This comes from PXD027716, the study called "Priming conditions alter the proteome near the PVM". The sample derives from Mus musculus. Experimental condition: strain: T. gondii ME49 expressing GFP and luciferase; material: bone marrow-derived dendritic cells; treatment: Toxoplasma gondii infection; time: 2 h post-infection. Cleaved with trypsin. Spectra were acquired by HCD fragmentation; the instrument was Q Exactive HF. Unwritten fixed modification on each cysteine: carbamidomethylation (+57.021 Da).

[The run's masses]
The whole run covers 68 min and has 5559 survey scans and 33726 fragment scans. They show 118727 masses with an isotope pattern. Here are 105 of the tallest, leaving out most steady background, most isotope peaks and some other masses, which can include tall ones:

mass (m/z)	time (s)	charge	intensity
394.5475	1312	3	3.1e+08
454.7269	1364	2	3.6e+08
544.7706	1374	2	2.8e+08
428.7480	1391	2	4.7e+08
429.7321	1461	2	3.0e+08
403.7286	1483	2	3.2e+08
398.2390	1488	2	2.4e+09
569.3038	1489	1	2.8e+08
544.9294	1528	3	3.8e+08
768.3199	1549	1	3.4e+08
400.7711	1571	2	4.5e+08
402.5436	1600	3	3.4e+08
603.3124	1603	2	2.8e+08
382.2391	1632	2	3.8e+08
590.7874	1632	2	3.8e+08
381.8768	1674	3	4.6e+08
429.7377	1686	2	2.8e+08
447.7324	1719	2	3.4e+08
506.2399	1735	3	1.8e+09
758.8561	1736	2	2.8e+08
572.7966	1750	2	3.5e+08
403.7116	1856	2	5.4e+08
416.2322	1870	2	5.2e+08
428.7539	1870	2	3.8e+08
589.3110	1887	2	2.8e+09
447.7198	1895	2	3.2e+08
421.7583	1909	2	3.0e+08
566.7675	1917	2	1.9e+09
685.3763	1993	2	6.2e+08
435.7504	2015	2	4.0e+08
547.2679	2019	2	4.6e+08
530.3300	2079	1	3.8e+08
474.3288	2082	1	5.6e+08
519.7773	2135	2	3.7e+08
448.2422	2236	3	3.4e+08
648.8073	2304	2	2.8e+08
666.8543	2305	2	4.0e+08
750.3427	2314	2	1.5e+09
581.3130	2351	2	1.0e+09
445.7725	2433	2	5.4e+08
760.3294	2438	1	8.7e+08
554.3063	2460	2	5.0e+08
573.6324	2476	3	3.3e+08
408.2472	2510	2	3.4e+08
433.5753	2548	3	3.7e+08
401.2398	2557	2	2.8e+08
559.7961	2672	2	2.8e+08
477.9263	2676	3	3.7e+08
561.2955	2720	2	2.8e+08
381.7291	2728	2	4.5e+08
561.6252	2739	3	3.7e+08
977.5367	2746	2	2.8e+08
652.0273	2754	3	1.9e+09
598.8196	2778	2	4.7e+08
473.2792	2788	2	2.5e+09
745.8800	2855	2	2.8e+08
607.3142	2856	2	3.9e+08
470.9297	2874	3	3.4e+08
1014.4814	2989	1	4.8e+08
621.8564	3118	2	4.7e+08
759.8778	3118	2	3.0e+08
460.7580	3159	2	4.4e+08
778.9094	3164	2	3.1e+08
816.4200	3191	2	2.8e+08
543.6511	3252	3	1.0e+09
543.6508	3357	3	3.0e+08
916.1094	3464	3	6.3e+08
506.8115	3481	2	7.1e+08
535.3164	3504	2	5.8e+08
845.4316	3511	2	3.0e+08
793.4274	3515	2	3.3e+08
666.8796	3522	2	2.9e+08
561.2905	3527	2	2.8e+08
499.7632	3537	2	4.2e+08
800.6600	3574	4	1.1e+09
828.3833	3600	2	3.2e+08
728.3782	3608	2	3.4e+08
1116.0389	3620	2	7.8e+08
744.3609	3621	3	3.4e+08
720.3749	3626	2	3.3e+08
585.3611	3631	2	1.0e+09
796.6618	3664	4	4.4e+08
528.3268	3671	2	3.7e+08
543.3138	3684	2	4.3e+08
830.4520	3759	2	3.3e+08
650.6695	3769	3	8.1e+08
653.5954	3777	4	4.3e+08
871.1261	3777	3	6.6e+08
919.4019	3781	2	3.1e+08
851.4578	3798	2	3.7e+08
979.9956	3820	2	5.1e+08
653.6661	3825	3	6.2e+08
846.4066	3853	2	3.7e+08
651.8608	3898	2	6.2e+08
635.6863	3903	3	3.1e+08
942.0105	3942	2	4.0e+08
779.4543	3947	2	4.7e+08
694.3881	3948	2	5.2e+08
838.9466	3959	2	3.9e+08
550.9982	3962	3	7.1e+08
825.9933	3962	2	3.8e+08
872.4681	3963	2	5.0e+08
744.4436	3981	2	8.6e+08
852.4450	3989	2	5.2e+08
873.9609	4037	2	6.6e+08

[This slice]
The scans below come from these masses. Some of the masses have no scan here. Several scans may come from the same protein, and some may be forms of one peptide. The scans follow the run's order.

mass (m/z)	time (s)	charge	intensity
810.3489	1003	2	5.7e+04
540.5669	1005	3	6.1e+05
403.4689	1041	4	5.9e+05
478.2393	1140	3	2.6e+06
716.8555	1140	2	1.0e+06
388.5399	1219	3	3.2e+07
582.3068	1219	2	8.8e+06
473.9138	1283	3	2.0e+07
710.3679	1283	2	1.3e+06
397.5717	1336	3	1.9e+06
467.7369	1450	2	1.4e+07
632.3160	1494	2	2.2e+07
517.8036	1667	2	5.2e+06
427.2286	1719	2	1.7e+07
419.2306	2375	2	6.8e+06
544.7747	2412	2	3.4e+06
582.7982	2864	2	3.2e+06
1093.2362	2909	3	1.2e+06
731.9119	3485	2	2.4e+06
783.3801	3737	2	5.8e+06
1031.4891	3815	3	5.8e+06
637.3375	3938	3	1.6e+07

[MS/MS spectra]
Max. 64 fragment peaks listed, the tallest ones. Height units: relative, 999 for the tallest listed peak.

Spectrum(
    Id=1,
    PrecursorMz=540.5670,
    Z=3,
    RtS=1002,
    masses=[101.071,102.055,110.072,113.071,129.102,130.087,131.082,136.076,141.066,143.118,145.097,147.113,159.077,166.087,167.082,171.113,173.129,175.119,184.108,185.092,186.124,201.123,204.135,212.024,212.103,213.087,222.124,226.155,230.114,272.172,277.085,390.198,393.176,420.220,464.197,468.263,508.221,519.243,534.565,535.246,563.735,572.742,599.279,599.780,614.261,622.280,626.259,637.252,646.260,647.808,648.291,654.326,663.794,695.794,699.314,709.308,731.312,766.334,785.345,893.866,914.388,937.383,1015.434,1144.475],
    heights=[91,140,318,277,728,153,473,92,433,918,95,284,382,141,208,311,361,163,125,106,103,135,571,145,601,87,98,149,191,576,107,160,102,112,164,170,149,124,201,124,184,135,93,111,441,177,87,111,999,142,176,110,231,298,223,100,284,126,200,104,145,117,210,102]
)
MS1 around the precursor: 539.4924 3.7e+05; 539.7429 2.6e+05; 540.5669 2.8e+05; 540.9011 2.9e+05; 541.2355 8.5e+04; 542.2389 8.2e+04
Top hit: GTAVM[+15.9949]ETEHEEGEGK, probability 99%
Peak labels: 102.055 is Imm-E, 110.072 is Imm-H, 129.102 is y1-H2O, 130.087 is y1-NH3, 131.082 is a2, 141.066 is b2-H2O, 143.118 is internal AV-CO, 147.113 is y1, 159.077 is b2, 171.113 is internal AV, 186.124 is y2-H2O, 204.135 is y2, 212.103 is b3-H2O, 230.114 is b3, 277.085 is internal M[+15.9949]E, 390.198 is y4, 393.176 is y7++, 464.197 is y12+++, 508.221 is y9++, 519.243 is y5, 534.565 is precursor-H2O+++, 563.735 is y10-H2O++, 572.742 is y10++, 614.261 is y11-CH4SO++, 637.252 is y11-H2O++, 646.260 is y11++, 648.291 is y6, 663.794 is y12-CH4SO++, 695.794 is y12++, 699.314 is y13-CH4SO++, 731.312 is y13++, 785.345 is y7, 914.388 is y8, 1015.434 is y9, 1144.475 is y10

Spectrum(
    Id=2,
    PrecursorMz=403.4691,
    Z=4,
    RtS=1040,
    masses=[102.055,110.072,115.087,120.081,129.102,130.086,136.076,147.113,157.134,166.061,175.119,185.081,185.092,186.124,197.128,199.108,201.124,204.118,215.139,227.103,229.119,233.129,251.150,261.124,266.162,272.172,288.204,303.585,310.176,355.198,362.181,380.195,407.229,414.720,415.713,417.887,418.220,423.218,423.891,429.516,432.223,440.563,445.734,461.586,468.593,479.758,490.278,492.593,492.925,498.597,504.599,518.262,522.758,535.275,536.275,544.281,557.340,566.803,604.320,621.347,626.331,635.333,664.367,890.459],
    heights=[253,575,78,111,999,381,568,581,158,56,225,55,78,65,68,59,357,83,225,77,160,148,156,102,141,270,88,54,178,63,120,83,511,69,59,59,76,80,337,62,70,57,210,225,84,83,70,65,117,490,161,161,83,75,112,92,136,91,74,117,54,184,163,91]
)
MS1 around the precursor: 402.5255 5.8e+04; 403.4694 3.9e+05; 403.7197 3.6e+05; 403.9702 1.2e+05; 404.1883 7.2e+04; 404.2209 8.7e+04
Top hit: VELHKNPEKEPYK, probability 99%
Peak labels: 102.055 is Imm-E, 110.072 is Imm-H, 129.102 is y1-H2O, 130.086 is y1-NH3, 136.076 is Imm-Y, 147.113 is y1, 199.108 is internal PE-CO, 201.124 is a2, 204.118 is y3++, 227.103 is internal PE, 229.119 is b2, 233.129 is internal PY-CO, 251.150 is internal LH, 261.124 is internal PY, 266.162 is internal HK, 310.176 is y2, 355.198 is internal PEK, 362.181 is internal ELH-H2O, 380.195 is internal ELH, 407.229 is y3, 423.891 is y10+++, 445.734 is y7++, 461.586 is y11+++, 504.599 is y12+++, 518.262 is y4-H2O, 536.275 is y4, 566.803 is y9++, 626.331 is y10-H2O++, 635.333 is y10++, 664.367 is y5, 890.459 is y7

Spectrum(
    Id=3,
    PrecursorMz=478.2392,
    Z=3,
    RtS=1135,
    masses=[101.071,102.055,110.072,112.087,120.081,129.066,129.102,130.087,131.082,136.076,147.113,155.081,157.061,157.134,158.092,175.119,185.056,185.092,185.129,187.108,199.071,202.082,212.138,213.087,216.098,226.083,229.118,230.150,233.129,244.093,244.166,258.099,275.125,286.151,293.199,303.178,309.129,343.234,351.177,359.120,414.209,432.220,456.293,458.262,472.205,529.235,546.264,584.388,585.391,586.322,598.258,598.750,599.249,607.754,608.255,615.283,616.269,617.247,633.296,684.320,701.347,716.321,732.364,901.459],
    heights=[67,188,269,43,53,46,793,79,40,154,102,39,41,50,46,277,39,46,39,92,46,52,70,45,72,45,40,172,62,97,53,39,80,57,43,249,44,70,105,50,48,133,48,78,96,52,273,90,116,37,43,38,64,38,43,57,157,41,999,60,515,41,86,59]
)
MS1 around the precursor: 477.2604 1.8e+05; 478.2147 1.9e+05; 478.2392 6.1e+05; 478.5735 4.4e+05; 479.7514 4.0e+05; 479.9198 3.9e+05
Top hit: TKIDQDVSNEQR, probability 99%
Peak labels: 101.071 is Imm-Q, 102.055 is Imm-E, 112.087 is Imm-R-NH3, 158.092 is y1-NH3, 175.119 is y1, 187.108 is internal VS, 202.082 is internal SN, 212.138 is b2-H2O, 216.098 is internal DQ-CO, 229.118 is internal ID, 230.150 is b2, 244.093 is internal DQ, 286.151 is y2-NH3, 303.178 is y2, 343.234 is b3, 351.177 is b6++, 359.120 is internal DQD, 414.209 is y3-H2O, 432.220 is y3, 458.262 is b4, 472.205 is internal IDQD, 529.235 is y4-NH3, 546.264 is y4, 586.322 is b5, 615.283 is y5-H2O, 616.269 is y5-NH3, 633.296 is y5, 684.320 is b6-NH3, 701.347 is b6, 732.364 is y6

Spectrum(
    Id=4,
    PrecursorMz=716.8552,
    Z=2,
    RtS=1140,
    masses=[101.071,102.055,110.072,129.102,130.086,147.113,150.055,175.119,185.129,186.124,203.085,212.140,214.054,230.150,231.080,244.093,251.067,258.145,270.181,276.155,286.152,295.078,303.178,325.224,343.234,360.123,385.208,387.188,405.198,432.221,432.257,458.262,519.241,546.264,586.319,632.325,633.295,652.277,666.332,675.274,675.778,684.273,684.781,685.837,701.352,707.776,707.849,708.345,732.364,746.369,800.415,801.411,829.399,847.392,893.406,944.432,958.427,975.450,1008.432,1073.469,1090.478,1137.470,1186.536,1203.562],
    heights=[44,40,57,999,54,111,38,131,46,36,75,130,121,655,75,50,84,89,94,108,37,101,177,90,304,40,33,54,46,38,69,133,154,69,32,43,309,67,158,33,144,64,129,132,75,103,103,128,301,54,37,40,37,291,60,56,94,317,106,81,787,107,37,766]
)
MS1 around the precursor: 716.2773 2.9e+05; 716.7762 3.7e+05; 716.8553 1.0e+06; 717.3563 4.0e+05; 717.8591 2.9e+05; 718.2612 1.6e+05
The same neutral mass as scan 3, at another charge and at about the same time. Shared peaks include scan 3's b5, b6, y1, y2, y3, y4, y5 and y6.
Top hit: TKIDQDVSNEQR, probability 99%
Peak labels: 101.071 is Imm-Q, 102.055 is Imm-E, 175.119 is y1, 212.140 is b2-H2O, 230.150 is b2, 244.093 is internal DQ, 286.152 is y2-NH3, 303.178 is y2, 325.224 is b3-H2O, 343.234 is b3, 432.221 is y3, 458.262 is b4, 546.264 is y4, 586.319 is b5, 633.295 is y5, 666.332 is y11++, 701.352 is b6, 707.849 is precursor-H2O++, 708.345 is precursor-NH3++, 732.364 is y6, 800.415 is b7, 847.392 is y7, 958.427 is y8-NH3, 975.450 is y8, 1090.478 is y9, 1186.536 is y10-NH3, 1203.562 is y10

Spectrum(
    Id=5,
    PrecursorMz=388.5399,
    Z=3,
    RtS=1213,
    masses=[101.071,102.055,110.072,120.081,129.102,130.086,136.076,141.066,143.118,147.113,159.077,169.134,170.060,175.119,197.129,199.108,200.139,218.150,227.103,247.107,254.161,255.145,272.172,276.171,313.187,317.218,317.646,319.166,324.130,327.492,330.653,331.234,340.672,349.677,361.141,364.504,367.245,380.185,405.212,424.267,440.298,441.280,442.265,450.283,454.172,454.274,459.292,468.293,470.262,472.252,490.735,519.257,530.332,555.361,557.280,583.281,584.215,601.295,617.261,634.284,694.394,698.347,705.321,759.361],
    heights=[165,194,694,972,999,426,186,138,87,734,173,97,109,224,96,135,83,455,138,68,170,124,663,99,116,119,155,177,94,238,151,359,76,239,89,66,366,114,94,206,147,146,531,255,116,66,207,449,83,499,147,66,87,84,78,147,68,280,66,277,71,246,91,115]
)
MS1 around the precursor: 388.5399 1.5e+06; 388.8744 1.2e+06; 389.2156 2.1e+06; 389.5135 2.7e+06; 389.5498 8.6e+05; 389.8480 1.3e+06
Top hit: FKENDAQLAK, probability 99%
Peak labels: 101.071 is Imm-Q, 102.055 is Imm-E, 120.081 is Imm-F, 129.102 is y1-H2O, 130.086 is y1-NH3, 147.113 is y1, 200.139 is y2-H2O, 218.150 is y2, 276.171 is b2, 313.187 is internal AQL, 317.646 is b5++, 331.234 is y3, 405.212 is b3, 441.280 is y4-H2O, 442.265 is y4-NH3, 459.292 is y4, 519.257 is b4, 530.332 is y5, 617.261 is b5-NH3, 634.284 is b5, 705.321 is b6
Further peaks fit a co-eluting peptide: RPLTPEAEPR, charge 3, m/z 389.22; its peaks: 175.119 is y1, 254.161 is b2, 272.172 is y2, 367.245 is b3, 468.293 is b4, 472.252 is y4, 601.295 is y5, 698.347 is y6

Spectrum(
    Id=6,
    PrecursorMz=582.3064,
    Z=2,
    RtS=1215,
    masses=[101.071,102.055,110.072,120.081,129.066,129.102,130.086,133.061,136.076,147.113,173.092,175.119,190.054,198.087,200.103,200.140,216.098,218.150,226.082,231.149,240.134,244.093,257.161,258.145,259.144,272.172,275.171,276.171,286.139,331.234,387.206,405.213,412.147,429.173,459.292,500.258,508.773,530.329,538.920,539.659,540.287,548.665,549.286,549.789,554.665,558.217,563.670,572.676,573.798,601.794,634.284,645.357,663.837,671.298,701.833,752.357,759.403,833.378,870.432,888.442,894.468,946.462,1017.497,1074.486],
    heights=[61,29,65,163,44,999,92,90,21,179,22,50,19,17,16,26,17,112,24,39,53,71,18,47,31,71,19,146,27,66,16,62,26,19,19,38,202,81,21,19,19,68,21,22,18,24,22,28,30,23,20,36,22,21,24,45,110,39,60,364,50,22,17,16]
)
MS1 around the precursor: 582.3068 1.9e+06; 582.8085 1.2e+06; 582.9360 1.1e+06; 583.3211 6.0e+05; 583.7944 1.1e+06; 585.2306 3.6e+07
Same neutral mass as scan 5, in a different charge state and at about the same time. Recurring here: scan 5's b2, b3, b5, y1, y2, y3, y4 and y5.
Top hit: FKENDAQLAK, probability 99%
Peak labels: 101.071 is Imm-Q, 102.055 is Imm-E, 120.081 is Imm-F, 129.102 is y1-H2O, 130.086 is y1-NH3, 147.113 is y1, 200.103 is internal AQ, 200.140 is y2-H2O, 216.098 is internal EN-CO, 218.150 is y2, 226.082 is internal EN-H2O, 240.134 is internal KE-H2O, 244.093 is internal EN, 258.145 is internal KE, 259.144 is b2-NH3, 276.171 is b2, 331.234 is y3, 387.206 is b3-H2O, 405.213 is b3, 429.173 is internal NDAQ, 459.292 is y4, 500.258 is y9-NH3++, 508.773 is y9++, 530.329 is y5, 573.798 is precursor-NH3++, 634.284 is b5, 645.357 is y6, 759.403 is y7, 833.378 is b7, 870.432 is y8-H2O, 888.442 is y8, 946.462 is b8, 1017.497 is b9

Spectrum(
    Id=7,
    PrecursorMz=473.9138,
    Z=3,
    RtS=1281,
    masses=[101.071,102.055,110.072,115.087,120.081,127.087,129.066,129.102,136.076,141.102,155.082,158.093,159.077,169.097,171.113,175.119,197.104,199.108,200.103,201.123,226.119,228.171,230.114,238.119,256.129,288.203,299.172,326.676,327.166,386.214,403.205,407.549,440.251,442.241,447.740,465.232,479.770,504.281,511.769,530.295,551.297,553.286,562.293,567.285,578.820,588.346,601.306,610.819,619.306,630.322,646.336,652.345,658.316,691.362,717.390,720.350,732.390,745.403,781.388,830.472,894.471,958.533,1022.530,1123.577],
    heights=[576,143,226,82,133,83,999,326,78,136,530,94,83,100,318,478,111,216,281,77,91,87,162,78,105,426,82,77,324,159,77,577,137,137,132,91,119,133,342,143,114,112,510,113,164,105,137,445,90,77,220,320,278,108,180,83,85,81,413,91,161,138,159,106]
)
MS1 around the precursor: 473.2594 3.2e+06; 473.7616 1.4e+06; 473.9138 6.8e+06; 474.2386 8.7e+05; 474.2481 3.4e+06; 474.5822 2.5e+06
Top hit: GAAPTGAIETTM[+15.9949]KR, probability 99%
Peak labels: 101.071 is a2, 102.055 is Imm-E, 129.066 is b2, 141.102 is internal AP-CO, 158.093 is y1-NH3, 159.077 is internal TG, 169.097 is internal AP, 171.113 is internal PT-CO, 175.119 is y1, 199.108 is internal PT, 200.103 is b3, 230.114 is internal TGA, 238.119 is internal PTG-H2O, 256.129 is internal PTG, 326.676 is y5++, 327.166 is internal APTG, 407.549 is y11+++, 440.251 is internal PTGAI, 447.740 is y7++, 479.770 is y9-CH4SO++, 511.769 is y9++, 530.295 is y10-CH4SO++, 551.297 is y4, 553.286 is y10-H2O++, 562.293 is y10++, 578.820 is y11-CH4SO++, 588.346 is y5-CH4SO, 610.819 is y11++, 646.336 is y12++, 652.345 is y5, 717.390 is y6-CH4SO, 781.388 is y6, 830.472 is y7-CH4SO, 894.471 is y7, 958.533 is y9-CH4SO, 1022.530 is y9, 1123.577 is y10
Further peaks fit a co-eluting peptide: GRLDSELR, charge 2, m/z 473.26; its peaks: 288.203 is y2, 442.241 is b4, 504.281 is y4, 619.306 is y5, 658.316 is b6, 732.390 is y6

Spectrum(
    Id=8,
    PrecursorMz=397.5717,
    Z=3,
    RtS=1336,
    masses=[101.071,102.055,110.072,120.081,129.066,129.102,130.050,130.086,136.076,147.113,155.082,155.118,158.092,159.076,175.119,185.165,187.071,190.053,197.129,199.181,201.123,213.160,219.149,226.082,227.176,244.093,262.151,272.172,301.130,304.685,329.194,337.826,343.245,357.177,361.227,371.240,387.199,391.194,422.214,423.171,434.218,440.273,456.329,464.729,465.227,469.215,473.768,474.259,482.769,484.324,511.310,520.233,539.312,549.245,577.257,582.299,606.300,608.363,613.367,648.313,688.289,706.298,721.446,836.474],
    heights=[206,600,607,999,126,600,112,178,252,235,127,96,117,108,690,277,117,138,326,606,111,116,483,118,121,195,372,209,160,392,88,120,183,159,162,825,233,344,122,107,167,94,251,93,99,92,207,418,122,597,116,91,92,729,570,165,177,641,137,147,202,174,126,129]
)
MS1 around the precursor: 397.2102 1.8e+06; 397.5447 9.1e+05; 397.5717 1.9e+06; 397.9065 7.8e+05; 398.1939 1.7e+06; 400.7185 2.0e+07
Top hit: LLQDLPAHKR, probability 99%
Peak labels: 101.071 is Imm-Q, 110.072 is Imm-H, 158.092 is y1-NH3, 175.119 is y1, 199.181 is a2, 227.176 is b2, 304.685 is y5++, 357.177 is internal LQD, 361.227 is y6++, 440.273 is y3, 473.768 is y8-H2O++, 474.259 is y8-NH3++, 482.769 is y8++, 511.310 is y4, 539.312 is y9++, 608.363 is y5, 721.446 is y6, 836.474 is y7

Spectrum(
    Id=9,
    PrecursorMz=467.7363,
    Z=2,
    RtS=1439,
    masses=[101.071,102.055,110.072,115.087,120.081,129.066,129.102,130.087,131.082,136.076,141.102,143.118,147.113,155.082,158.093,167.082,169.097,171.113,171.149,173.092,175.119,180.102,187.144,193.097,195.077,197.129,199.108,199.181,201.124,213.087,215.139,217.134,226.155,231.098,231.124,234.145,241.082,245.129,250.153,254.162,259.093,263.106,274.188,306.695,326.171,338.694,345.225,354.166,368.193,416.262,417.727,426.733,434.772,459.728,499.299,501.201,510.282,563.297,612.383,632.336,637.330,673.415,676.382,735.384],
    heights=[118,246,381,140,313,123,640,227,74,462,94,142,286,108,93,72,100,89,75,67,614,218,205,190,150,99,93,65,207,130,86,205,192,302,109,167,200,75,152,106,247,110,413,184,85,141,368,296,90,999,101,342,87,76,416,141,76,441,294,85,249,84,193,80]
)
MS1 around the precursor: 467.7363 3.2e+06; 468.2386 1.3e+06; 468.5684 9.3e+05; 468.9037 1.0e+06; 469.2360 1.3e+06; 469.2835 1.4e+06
Top hit: EELM[+15.9949]AAVR, probability 99%
Peak labels: 102.055 is a1, 158.093 is y1-NH3, 175.119 is y1, 231.098 is a2, 241.082 is b2-H2O, 259.093 is b2, 274.188 is y2, 306.695 is y6-CH4SO++, 338.694 is y6++, 345.225 is y3, 354.166 is b3-H2O, 416.262 is y4, 499.299 is y5-CH4SO, 501.201 is b4-H2O, 563.297 is y5, 612.383 is y6-CH4SO, 676.382 is y6

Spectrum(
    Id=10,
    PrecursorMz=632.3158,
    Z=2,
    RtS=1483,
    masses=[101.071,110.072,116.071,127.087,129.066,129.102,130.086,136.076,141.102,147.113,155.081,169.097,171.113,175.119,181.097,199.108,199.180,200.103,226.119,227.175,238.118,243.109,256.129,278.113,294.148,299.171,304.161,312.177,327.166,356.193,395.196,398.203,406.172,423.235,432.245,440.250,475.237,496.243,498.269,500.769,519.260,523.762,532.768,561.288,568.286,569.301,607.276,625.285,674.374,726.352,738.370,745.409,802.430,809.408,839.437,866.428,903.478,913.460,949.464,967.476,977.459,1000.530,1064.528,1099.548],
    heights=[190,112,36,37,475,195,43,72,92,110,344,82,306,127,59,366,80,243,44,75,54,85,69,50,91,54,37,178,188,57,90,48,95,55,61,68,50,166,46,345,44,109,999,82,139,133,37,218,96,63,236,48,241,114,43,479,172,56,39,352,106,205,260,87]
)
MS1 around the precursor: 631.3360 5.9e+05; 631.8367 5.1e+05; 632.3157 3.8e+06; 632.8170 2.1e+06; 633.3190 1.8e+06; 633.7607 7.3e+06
Compared with scan 7, this peptide measures about 156.10 Da lighter. The peaks in common include scan 7's b2 and b3. Shifted by that mass: scan 7's y4 to 395.196 (y3 here), y5 to 496.243 (y4 here), y6 to 625.285 (y5 here), y7 to 738.370 (y6 here), y9 to 866.428 (y8 here).
Top hit: GAAPTGAIETTM[+15.9949]K, probability 99%
Peak labels: 101.071 is a2, 129.066 is b2, 129.102 is y1-H2O, 130.086 is y1-NH3, 141.102 is internal AP-CO, 147.113 is y1, 169.097 is internal AP, 171.113 is internal PT-CO, 181.097 is internal PT-H2O, 199.108 is internal PT, 200.103 is b3, 238.118 is internal PTG-H2O, 256.129 is internal PTG, 294.148 is y2, 327.166 is internal APTG, 395.196 is y3, 398.203 is b5, 432.245 is y4-CH4SO, 440.250 is internal PTGAI, 475.237 is y9-H2O++, 496.243 is y4, 500.769 is y10-CH4SO++, 523.762 is y10-H2O++, 532.768 is y10++, 561.288 is y5-CH4SO, 568.286 is y11++, 607.276 is y5-H2O, 625.285 is y5, 674.374 is y6-CH4SO, 738.370 is y6, 745.409 is y7-CH4SO, 802.430 is y8-CH4SO, 809.408 is y7, 866.428 is y8, 903.478 is y9-CH4SO, 949.464 is y9-H2O, 967.476 is y9, 1000.530 is y10-CH4SO, 1064.528 is y10

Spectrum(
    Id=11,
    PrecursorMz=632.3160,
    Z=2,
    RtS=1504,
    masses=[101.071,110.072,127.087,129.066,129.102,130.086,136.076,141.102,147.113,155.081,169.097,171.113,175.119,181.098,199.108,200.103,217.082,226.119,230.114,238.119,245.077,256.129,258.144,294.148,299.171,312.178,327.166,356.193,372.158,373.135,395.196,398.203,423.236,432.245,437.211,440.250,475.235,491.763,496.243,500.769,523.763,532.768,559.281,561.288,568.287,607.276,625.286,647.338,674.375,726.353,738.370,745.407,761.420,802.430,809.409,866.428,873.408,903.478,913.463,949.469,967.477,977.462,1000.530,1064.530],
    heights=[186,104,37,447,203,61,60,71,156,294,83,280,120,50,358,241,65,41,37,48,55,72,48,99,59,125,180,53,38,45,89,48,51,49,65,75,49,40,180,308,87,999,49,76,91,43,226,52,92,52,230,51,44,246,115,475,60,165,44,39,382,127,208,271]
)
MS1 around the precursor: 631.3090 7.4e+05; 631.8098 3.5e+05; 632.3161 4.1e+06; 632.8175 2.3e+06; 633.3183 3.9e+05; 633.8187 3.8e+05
Same precursor as scan 10 and at about the same time. The peaks in common include scan 10's y5, y6, y7, y8, y9, y10, y10++ and y11++.
Top hit: GAAPTGAIETTM[+15.9949]K, probability 99%
Peak labels: 101.071 is a2, 129.066 is b2, 129.102 is y1-H2O, 130.086 is y1-NH3, 141.102 is internal AP-CO, 147.113 is y1, 169.097 is internal AP, 171.113 is internal PT-CO, 181.098 is internal PT-H2O, 199.108 is internal PT, 200.103 is b3, 230.114 is internal TGA, 238.119 is internal PTG-H2O, 256.129 is internal PTG, 294.148 is y2, 327.166 is internal APTG, 395.196 is y3, 398.203 is b5, 432.245 is y4-CH4SO, 437.211 is b6-H2O, 440.250 is internal PTGAI, 475.235 is y9-H2O++, 496.243 is y4, 500.769 is y10-CH4SO++, 523.763 is y10-H2O++, 532.768 is y10++, 559.281 is y11-H2O++, 561.288 is y5-CH4SO, 568.287 is y11++, 607.276 is y5-H2O, 625.286 is y5, 674.375 is y6-CH4SO, 738.370 is y6, 745.407 is y7-CH4SO, 802.430 is y8-CH4SO, 809.409 is y7, 866.428 is y8, 903.478 is y9-CH4SO, 949.469 is y9-H2O, 967.477 is y9, 1000.530 is y10-CH4SO, 1064.530 is y10

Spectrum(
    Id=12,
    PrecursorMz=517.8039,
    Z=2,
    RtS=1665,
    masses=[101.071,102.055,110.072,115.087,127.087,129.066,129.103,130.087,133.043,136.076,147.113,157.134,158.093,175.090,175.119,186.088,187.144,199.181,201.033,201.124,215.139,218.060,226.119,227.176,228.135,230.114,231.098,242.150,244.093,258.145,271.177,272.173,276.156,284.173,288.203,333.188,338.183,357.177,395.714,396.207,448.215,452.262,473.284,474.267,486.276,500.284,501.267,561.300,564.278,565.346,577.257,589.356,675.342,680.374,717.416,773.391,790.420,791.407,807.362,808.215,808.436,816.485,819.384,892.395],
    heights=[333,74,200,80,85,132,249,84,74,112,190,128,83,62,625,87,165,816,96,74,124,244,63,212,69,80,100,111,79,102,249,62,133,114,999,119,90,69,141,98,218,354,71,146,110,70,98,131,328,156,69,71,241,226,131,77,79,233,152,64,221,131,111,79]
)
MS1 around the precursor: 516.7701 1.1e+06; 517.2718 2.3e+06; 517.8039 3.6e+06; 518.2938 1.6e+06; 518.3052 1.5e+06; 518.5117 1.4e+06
Against scan 8, this peptide measures about 156.10 Da lighter. Recurring here: scan 8's b2. Shifted by that mass: scan 8's y3 to 284.173 (y2 here), y5 to 452.262 (y4 here), y6 to 565.346 (y5 here), y7 to 680.374 (y6 here).
Top hit: LLQDLPAHK, probability 99%
Peak labels: 101.071 is Imm-Q, 110.072 is Imm-H, 129.103 is y1-H2O, 130.087 is y1-NH3, 147.113 is y1, 199.181 is a2, 227.176 is b2, 284.173 is y2, 338.183 is y3-NH3, 357.177 is internal LQD, 395.714 is y7-H2O++, 396.207 is y7-NH3++, 452.262 is y4, 565.346 is y5, 680.374 is y6, 790.420 is y7-H2O, 791.407 is y7-NH3, 808.436 is y7

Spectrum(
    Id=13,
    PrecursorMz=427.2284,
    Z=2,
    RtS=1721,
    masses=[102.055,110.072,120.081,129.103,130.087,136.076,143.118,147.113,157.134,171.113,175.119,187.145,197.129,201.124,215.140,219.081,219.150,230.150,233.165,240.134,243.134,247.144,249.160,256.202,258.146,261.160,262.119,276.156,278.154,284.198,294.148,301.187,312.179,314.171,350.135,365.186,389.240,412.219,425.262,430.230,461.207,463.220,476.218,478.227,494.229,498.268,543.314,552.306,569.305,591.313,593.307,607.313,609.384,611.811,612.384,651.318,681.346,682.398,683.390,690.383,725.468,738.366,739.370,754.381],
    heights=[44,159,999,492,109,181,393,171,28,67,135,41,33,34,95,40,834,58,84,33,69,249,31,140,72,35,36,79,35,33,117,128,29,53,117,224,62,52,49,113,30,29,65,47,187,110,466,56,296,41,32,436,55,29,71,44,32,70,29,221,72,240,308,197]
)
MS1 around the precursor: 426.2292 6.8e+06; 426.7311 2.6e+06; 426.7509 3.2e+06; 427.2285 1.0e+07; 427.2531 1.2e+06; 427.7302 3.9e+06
Top hit: VFLEAM[+15.9949]K, probability 99%
Peak labels: 102.055 is Imm-E, 120.081 is Imm-F, 129.103 is y1-H2O, 130.087 is y1-NH3, 147.113 is y1, 215.140 is internal LE-CO, 219.081 is internal AM[+15.9949], 219.150 is a2, 230.150 is y2-CH4SO, 233.165 is internal FL-CO, 243.134 is internal LE, 247.144 is b2, 261.160 is internal FL, 294.148 is y2, 301.187 is y3-CH4SO, 314.171 is internal LEA, 365.186 is y3, 430.230 is y4-CH4SO, 461.207 is internal LEAM[+15.9949], 476.218 is y4-H2O, 494.229 is y4, 543.314 is y5-CH4SO, 607.313 is y5, 690.383 is y6-CH4SO, 754.381 is y6
Further peaks fit a co-eluting peptide: IGEYLEK, charge 2, m/z 426.23; its peaks: 171.113 is b2, 276.156 is y2, 389.240 is y3, 463.220 is b4, 552.306 is y4, 681.346 is y5, 738.366 is y6

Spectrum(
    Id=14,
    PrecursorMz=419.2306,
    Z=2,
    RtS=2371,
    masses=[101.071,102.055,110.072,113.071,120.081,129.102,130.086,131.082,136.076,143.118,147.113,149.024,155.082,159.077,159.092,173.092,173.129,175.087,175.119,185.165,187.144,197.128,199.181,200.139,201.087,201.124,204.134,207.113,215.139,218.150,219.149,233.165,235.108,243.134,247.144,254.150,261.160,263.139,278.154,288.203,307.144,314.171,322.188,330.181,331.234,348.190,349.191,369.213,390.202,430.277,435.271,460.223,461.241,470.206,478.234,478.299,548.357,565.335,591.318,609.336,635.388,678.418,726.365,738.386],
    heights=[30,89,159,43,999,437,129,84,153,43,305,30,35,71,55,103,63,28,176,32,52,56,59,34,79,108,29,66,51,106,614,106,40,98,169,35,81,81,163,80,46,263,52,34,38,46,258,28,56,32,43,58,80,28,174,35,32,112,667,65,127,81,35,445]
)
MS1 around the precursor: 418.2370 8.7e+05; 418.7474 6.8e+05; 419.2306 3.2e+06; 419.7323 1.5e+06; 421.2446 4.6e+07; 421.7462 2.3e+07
Compared with scan 13, the neutral mass is about 16.00 Da lighter. Shared peaks include scan 13's b2 and y1. Moved by the same mass: that scan's y2 to 278.154, y3 to 349.191, y4 to 478.234, y5 to 591.318, y6 to 738.386.
Top hit: VFLEAMK, probability 99%
Peak labels: 102.055 is Imm-E, 120.081 is Imm-F, 129.102 is y1-H2O, 130.086 is y1-NH3, 147.113 is y1, 173.092 is internal EA-CO, 201.087 is internal EA, 215.139 is internal LE-CO, 219.149 is a2, 233.165 is internal FL-CO, 243.134 is internal LE, 247.144 is b2, 261.160 is internal FL, 278.154 is y2, 314.171 is internal LEA, 349.191 is y3, 390.202 is internal FLE, 460.223 is y4-H2O, 461.241 is internal FLEA, 478.234 is y4, 591.318 is y5, 738.386 is y6

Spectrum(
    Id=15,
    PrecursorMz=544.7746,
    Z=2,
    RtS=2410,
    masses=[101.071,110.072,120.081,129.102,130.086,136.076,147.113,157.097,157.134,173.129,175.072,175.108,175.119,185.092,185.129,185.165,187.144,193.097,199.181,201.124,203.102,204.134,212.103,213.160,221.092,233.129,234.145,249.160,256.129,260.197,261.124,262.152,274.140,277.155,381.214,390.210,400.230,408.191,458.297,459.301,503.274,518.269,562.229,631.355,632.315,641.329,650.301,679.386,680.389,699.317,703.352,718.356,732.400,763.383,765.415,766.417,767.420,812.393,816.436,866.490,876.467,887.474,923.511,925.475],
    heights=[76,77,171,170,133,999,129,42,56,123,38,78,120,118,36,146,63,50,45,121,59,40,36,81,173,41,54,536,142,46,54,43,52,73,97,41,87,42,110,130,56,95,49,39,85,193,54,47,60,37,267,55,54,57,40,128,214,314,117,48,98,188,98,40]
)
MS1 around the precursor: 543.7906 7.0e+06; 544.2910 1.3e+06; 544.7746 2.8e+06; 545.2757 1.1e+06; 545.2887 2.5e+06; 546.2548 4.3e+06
Top hit: YIGNPYFSK, probability 99%
Peak labels: 120.081 is Imm-F, 129.102 is y1-H2O, 130.086 is y1-NH3, 136.076 is Imm-Y, 147.113 is y1, 234.145 is y2, 249.160 is a2, 277.155 is b2, 381.214 is y3, 408.191 is internal PYF, 641.329 is y5, 812.393 is y7, 925.475 is y8

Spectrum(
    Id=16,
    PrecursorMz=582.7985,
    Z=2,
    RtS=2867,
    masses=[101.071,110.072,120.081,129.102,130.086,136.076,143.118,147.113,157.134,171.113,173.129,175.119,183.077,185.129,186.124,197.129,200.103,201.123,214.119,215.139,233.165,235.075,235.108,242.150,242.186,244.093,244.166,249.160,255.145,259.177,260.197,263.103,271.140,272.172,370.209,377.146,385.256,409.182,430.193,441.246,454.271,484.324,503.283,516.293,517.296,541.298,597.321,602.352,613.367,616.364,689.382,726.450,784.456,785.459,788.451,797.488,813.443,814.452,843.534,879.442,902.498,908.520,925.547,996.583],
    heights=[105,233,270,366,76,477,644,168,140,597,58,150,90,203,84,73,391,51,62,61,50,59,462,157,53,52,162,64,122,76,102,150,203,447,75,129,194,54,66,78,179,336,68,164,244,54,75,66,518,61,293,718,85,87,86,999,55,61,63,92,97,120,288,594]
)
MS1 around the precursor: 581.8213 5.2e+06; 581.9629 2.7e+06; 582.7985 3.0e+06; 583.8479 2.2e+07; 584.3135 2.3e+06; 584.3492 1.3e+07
Top hit: DFNVSVNEIK, probability 99%
Peak labels: 120.081 is Imm-F, 129.102 is y1-H2O, 130.086 is y1-NH3, 147.113 is y1, 235.108 is a2, 242.186 is y2-H2O, 260.197 is y2, 263.103 is b2, 377.146 is b3, 503.283 is y4, 602.352 is y5, 689.382 is y6, 788.451 is y7, 902.498 is y8

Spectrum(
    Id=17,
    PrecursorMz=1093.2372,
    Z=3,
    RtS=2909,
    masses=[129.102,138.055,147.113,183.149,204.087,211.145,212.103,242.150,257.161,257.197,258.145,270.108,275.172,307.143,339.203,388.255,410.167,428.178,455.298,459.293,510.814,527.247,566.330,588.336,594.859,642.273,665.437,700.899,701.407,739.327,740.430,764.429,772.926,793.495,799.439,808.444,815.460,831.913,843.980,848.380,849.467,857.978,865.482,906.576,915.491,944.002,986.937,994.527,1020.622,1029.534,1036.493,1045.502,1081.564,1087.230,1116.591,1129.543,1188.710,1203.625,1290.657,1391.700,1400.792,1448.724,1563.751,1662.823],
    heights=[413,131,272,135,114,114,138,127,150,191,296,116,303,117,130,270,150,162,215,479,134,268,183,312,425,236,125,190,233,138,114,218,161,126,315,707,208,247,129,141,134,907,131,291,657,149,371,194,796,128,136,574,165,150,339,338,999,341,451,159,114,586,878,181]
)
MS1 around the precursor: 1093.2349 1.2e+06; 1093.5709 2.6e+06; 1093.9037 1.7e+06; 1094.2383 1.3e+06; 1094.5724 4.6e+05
Top hit: none found

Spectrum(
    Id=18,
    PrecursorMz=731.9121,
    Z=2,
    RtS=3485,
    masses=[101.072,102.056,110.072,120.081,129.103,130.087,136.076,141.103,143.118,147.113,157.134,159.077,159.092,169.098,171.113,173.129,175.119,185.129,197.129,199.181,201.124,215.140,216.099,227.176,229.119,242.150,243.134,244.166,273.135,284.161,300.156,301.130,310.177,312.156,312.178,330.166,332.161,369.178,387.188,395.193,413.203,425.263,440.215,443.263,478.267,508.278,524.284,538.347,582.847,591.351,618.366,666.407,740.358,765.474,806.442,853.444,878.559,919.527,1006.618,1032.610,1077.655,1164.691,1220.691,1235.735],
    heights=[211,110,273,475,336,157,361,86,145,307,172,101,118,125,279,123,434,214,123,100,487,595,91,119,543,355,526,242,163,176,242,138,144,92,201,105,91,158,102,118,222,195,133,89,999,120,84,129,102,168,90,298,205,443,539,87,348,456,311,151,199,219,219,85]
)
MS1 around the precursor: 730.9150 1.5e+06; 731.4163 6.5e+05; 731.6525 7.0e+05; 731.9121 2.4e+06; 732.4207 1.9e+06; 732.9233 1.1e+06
Top hit: LESTLLSQLPAYK, probability 99%
Peak labels: 101.072 is Imm-Q, 102.056 is Imm-E, 129.103 is y1-H2O, 130.087 is y1-NH3, 136.076 is Imm-Y, 147.113 is y1, 215.140 is a2, 243.134 is b2, 310.177 is y2, 312.156 is b3-H2O, 330.166 is b3, 332.161 is internal PAY, 413.203 is b4-H2O, 478.267 is y4, 591.351 is y5, 806.442 is y7, 919.527 is y8, 1032.610 is y9, 1220.691 is y11

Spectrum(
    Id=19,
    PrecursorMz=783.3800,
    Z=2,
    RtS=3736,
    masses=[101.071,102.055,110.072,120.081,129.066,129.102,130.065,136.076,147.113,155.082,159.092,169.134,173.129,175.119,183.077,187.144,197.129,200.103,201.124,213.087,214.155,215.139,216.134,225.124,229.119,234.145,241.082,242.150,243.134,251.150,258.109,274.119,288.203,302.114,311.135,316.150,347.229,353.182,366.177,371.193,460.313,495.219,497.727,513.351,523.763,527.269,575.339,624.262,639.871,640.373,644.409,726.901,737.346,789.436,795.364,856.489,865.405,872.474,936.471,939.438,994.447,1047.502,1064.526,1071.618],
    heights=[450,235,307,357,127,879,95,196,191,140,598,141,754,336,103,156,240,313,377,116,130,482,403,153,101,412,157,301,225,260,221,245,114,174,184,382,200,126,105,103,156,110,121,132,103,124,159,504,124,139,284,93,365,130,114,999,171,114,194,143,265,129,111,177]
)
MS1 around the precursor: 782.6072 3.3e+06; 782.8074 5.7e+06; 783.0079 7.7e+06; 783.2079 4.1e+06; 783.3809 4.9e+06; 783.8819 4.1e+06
Top hit: SLDWQM[+15.9949]DVDLLSK, probability 99%
Peak labels: 101.071 is Imm-Q, 129.102 is y1-H2O, 147.113 is y1, 159.092 is Imm-W, 173.129 is a2, 201.124 is b2, 216.134 is y2-H2O, 234.145 is y2, 316.150 is b3, 347.229 is y3, 460.313 is y4, 523.763 is y9-H2O++, 575.339 is y5, 789.436 is y7, 872.474 is y8-CH4SO, 936.471 is y8, 1047.502 is y9-NH3, 1064.526 is y9
Further peaks fit a co-eluting peptide: LHDEEIQELQAQIQEQHVQIDVDVSKPDLTAALR, charge 5, m/z 782.61; its peaks: 175.119 is y1, 251.150 is b2, 288.203 is y2, 366.177 is b3, 495.219 is b4, 624.262 is b5, 644.409 is y6, 737.346 is b6, 856.489 is y8, 865.405 is b7, 994.447 is b8, 1071.618 is y10

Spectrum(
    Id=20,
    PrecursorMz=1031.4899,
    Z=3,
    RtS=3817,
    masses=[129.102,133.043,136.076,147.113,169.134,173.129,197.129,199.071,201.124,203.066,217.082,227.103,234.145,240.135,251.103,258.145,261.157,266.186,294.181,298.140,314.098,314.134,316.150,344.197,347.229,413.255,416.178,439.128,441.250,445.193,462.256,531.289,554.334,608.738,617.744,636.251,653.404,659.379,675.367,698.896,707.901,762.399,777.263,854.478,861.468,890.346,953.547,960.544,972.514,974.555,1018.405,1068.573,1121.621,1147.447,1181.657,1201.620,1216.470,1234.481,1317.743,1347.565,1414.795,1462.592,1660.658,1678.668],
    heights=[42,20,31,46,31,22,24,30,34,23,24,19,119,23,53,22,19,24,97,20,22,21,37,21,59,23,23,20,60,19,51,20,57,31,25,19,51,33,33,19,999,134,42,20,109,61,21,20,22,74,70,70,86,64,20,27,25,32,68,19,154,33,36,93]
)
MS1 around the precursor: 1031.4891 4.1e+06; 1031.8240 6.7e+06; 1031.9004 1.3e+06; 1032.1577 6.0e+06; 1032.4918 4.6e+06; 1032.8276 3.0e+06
Top hit: DYCSNHLQESLDSEPPVFLVSNVDISK, probability 99%
Peak labels: 129.102 is y1-H2O, 133.043 is Imm-C(cam), 136.076 is Imm-Y, 147.113 is y1, 169.134 is internal PV-CO, 173.129 is internal SL-CO, 197.129 is internal PV, 199.071 is internal ES-H2O, 201.124 is internal SL, 203.066 is internal DS, 217.082 is internal ES, 227.103 is internal EP, 234.145 is y2, 251.103 is a2, 261.157 is internal FL, 294.181 is internal PPV, 298.140 is internal SLD-H2O, 314.134 is internal SEP, 316.150 is internal SLD, 344.197 is internal PVF, 347.229 is y3, 416.178 is internal SNVD, 439.128 is b3, 441.250 is internal PPVF, 445.193 is internal ESLD, 462.256 is y4, 554.334 is internal PPVFL, 608.738 is b10-H2O++, 617.744 is b10++, 653.404 is internal PPVFLV, 659.379 is y12++, 675.367 is y6, 698.896 is y13-H2O++, 707.901 is y13++, 762.399 is y7, 777.263 is b6, 861.468 is y8, 890.346 is b7, 974.555 is y9, 1018.405 is b8, 1121.621 is y10, 1147.447 is b9, 1216.470 is b10-H2O, 1234.481 is b10, 1317.743 is y12, 1347.565 is b11, 1414.795 is y13, 1462.592 is b12, 1660.658 is b14-H2O, 1678.668 is b14

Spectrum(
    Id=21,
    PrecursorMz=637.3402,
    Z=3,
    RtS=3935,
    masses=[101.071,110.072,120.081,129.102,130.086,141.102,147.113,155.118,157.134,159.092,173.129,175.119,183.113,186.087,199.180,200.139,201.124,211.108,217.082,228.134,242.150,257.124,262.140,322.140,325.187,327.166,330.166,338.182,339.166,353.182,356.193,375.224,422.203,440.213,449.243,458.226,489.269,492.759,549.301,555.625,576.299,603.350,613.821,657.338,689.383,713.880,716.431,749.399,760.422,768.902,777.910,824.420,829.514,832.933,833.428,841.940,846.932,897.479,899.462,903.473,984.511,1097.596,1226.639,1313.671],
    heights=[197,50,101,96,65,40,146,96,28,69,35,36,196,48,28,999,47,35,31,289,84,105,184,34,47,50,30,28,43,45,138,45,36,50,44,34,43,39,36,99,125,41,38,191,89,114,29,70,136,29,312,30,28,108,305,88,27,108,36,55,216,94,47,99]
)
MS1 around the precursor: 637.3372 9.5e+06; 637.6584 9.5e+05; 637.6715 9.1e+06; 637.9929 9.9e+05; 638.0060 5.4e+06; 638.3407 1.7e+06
Top hit: NLQGALSEISHALSNIDK, probability 99%
Peak labels: 101.071 is Imm-Q, 110.072 is Imm-H, 129.102 is y1-H2O, 130.086 is y1-NH3, 147.113 is y1, 173.129 is internal LS-CO, 183.113 is internal LS-H2O, 186.087 is internal QG, 200.139 is a2, 201.124 is internal LS, 211.108 is b2-NH3, 217.082 is internal SE, 228.134 is b2, 242.150 is internal LQ, 257.124 is internal QGA, 262.140 is y2, 330.166 is internal LSE, 338.182 is b3-H2O, 339.166 is b3-NH3, 356.193 is b3, 375.224 is y3, 449.243 is y8++, 489.269 is y4, 492.759 is y9++, 549.301 is y10++, 576.299 is y5, 613.821 is y11++, 657.338 is y12++, 689.383 is y6, 713.880 is y13++, 749.399 is y14++, 760.422 is y7, 768.902 is y15-H2O++, 777.910 is y15++, 832.933 is y16-H2O++, 833.428 is y16-NH3++, 841.940 is y16++, 897.479 is y8, 984.511 is y9, 1097.596 is y10, 1226.639 is y11, 1313.671 is y12

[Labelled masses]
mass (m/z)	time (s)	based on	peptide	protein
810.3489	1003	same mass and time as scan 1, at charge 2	GTAVM[+15.9949]ETEHEEGEGK	Piezo1
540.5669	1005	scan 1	GTAVM[+15.9949]ETEHEEGEGK	Piezo1
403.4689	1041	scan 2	VELHKNPEKEPYK	Kifbp
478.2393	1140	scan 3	TKIDQDVSNEQR	RIKEN cDNA 9930111J21 gene 1 (Q5SVP0)
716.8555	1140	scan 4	TKIDQDVSNEQR	RIKEN cDNA 9930111J21 gene 1 (Q5SVP0)
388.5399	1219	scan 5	FKENDAQLAK	Tgtp1
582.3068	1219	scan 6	FKENDAQLAK	Tgtp1
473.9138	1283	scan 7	GAAPTGAIETTM[+15.9949]KR	Tgtp1
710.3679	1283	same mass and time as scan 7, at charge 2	GAAPTGAIETTM[+15.9949]KR	Tgtp1
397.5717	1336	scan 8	LLQDLPAHKR	Tgtp1
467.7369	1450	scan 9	EELM[+15.9949]AAVR	Psmd6
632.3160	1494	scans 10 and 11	GAAPTGAIETTM[+15.9949]K	Tgtp1
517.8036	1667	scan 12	LLQDLPAHK	Tgtp1
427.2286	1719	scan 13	VFLEAM[+15.9949]K	Tgtp1
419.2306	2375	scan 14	VFLEAMK	Tgtp1
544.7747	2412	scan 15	YIGNPYFSK	RIKEN cDNA 9930111J21 gene 1 (Q5SVP0)
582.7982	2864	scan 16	DFNVSVNEIK	RIKEN cDNA 9930111J21 gene 1 (Q5SVP0)
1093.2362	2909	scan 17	unknown	-
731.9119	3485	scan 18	LESTLLSQLPAYK	RIKEN cDNA 9930111J21 gene 1 (Q5SVP0)
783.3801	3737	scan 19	SLDWQM[+15.9949]DVDLLSK	Psmd6
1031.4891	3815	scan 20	DYCSNHLQESLDSEPPVFLVSNVDISK	Tgtp1
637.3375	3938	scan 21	NLQGALSEISHALSNIDK	RIKEN cDNA 9930111J21 gene 1 (Q5SVP0)

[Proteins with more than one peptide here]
- Scans 3, 4, 15, 16, 18 and 21: 5 peptides of RIKEN cDNA 9930111J21 gene 1 (9930111J21Rik1, Q5SVP0). These scans cover residues 245-257, 367-375, 462-479, 595-606 and 744-753 of its 844 residues.
- Scans 5, 6, 7, 8, 10, 11, 12, 13, 14 and 20: 7 peptides of T-cell-specific guanine nucleotide triphosphate-binding protein 1 (Tgtp1, Q62293). These scans cover residues 85-98, 147-156, 198-224, 234-243 and 269-275 of its 415 residues.
- Scans 9 and 19: 2 peptides of 26S proteasome non-ATPase regulatory subunit 6 (Psmd6, Q99JI4). These scans cover residues 39-46 and 60-72 of its 389 residues.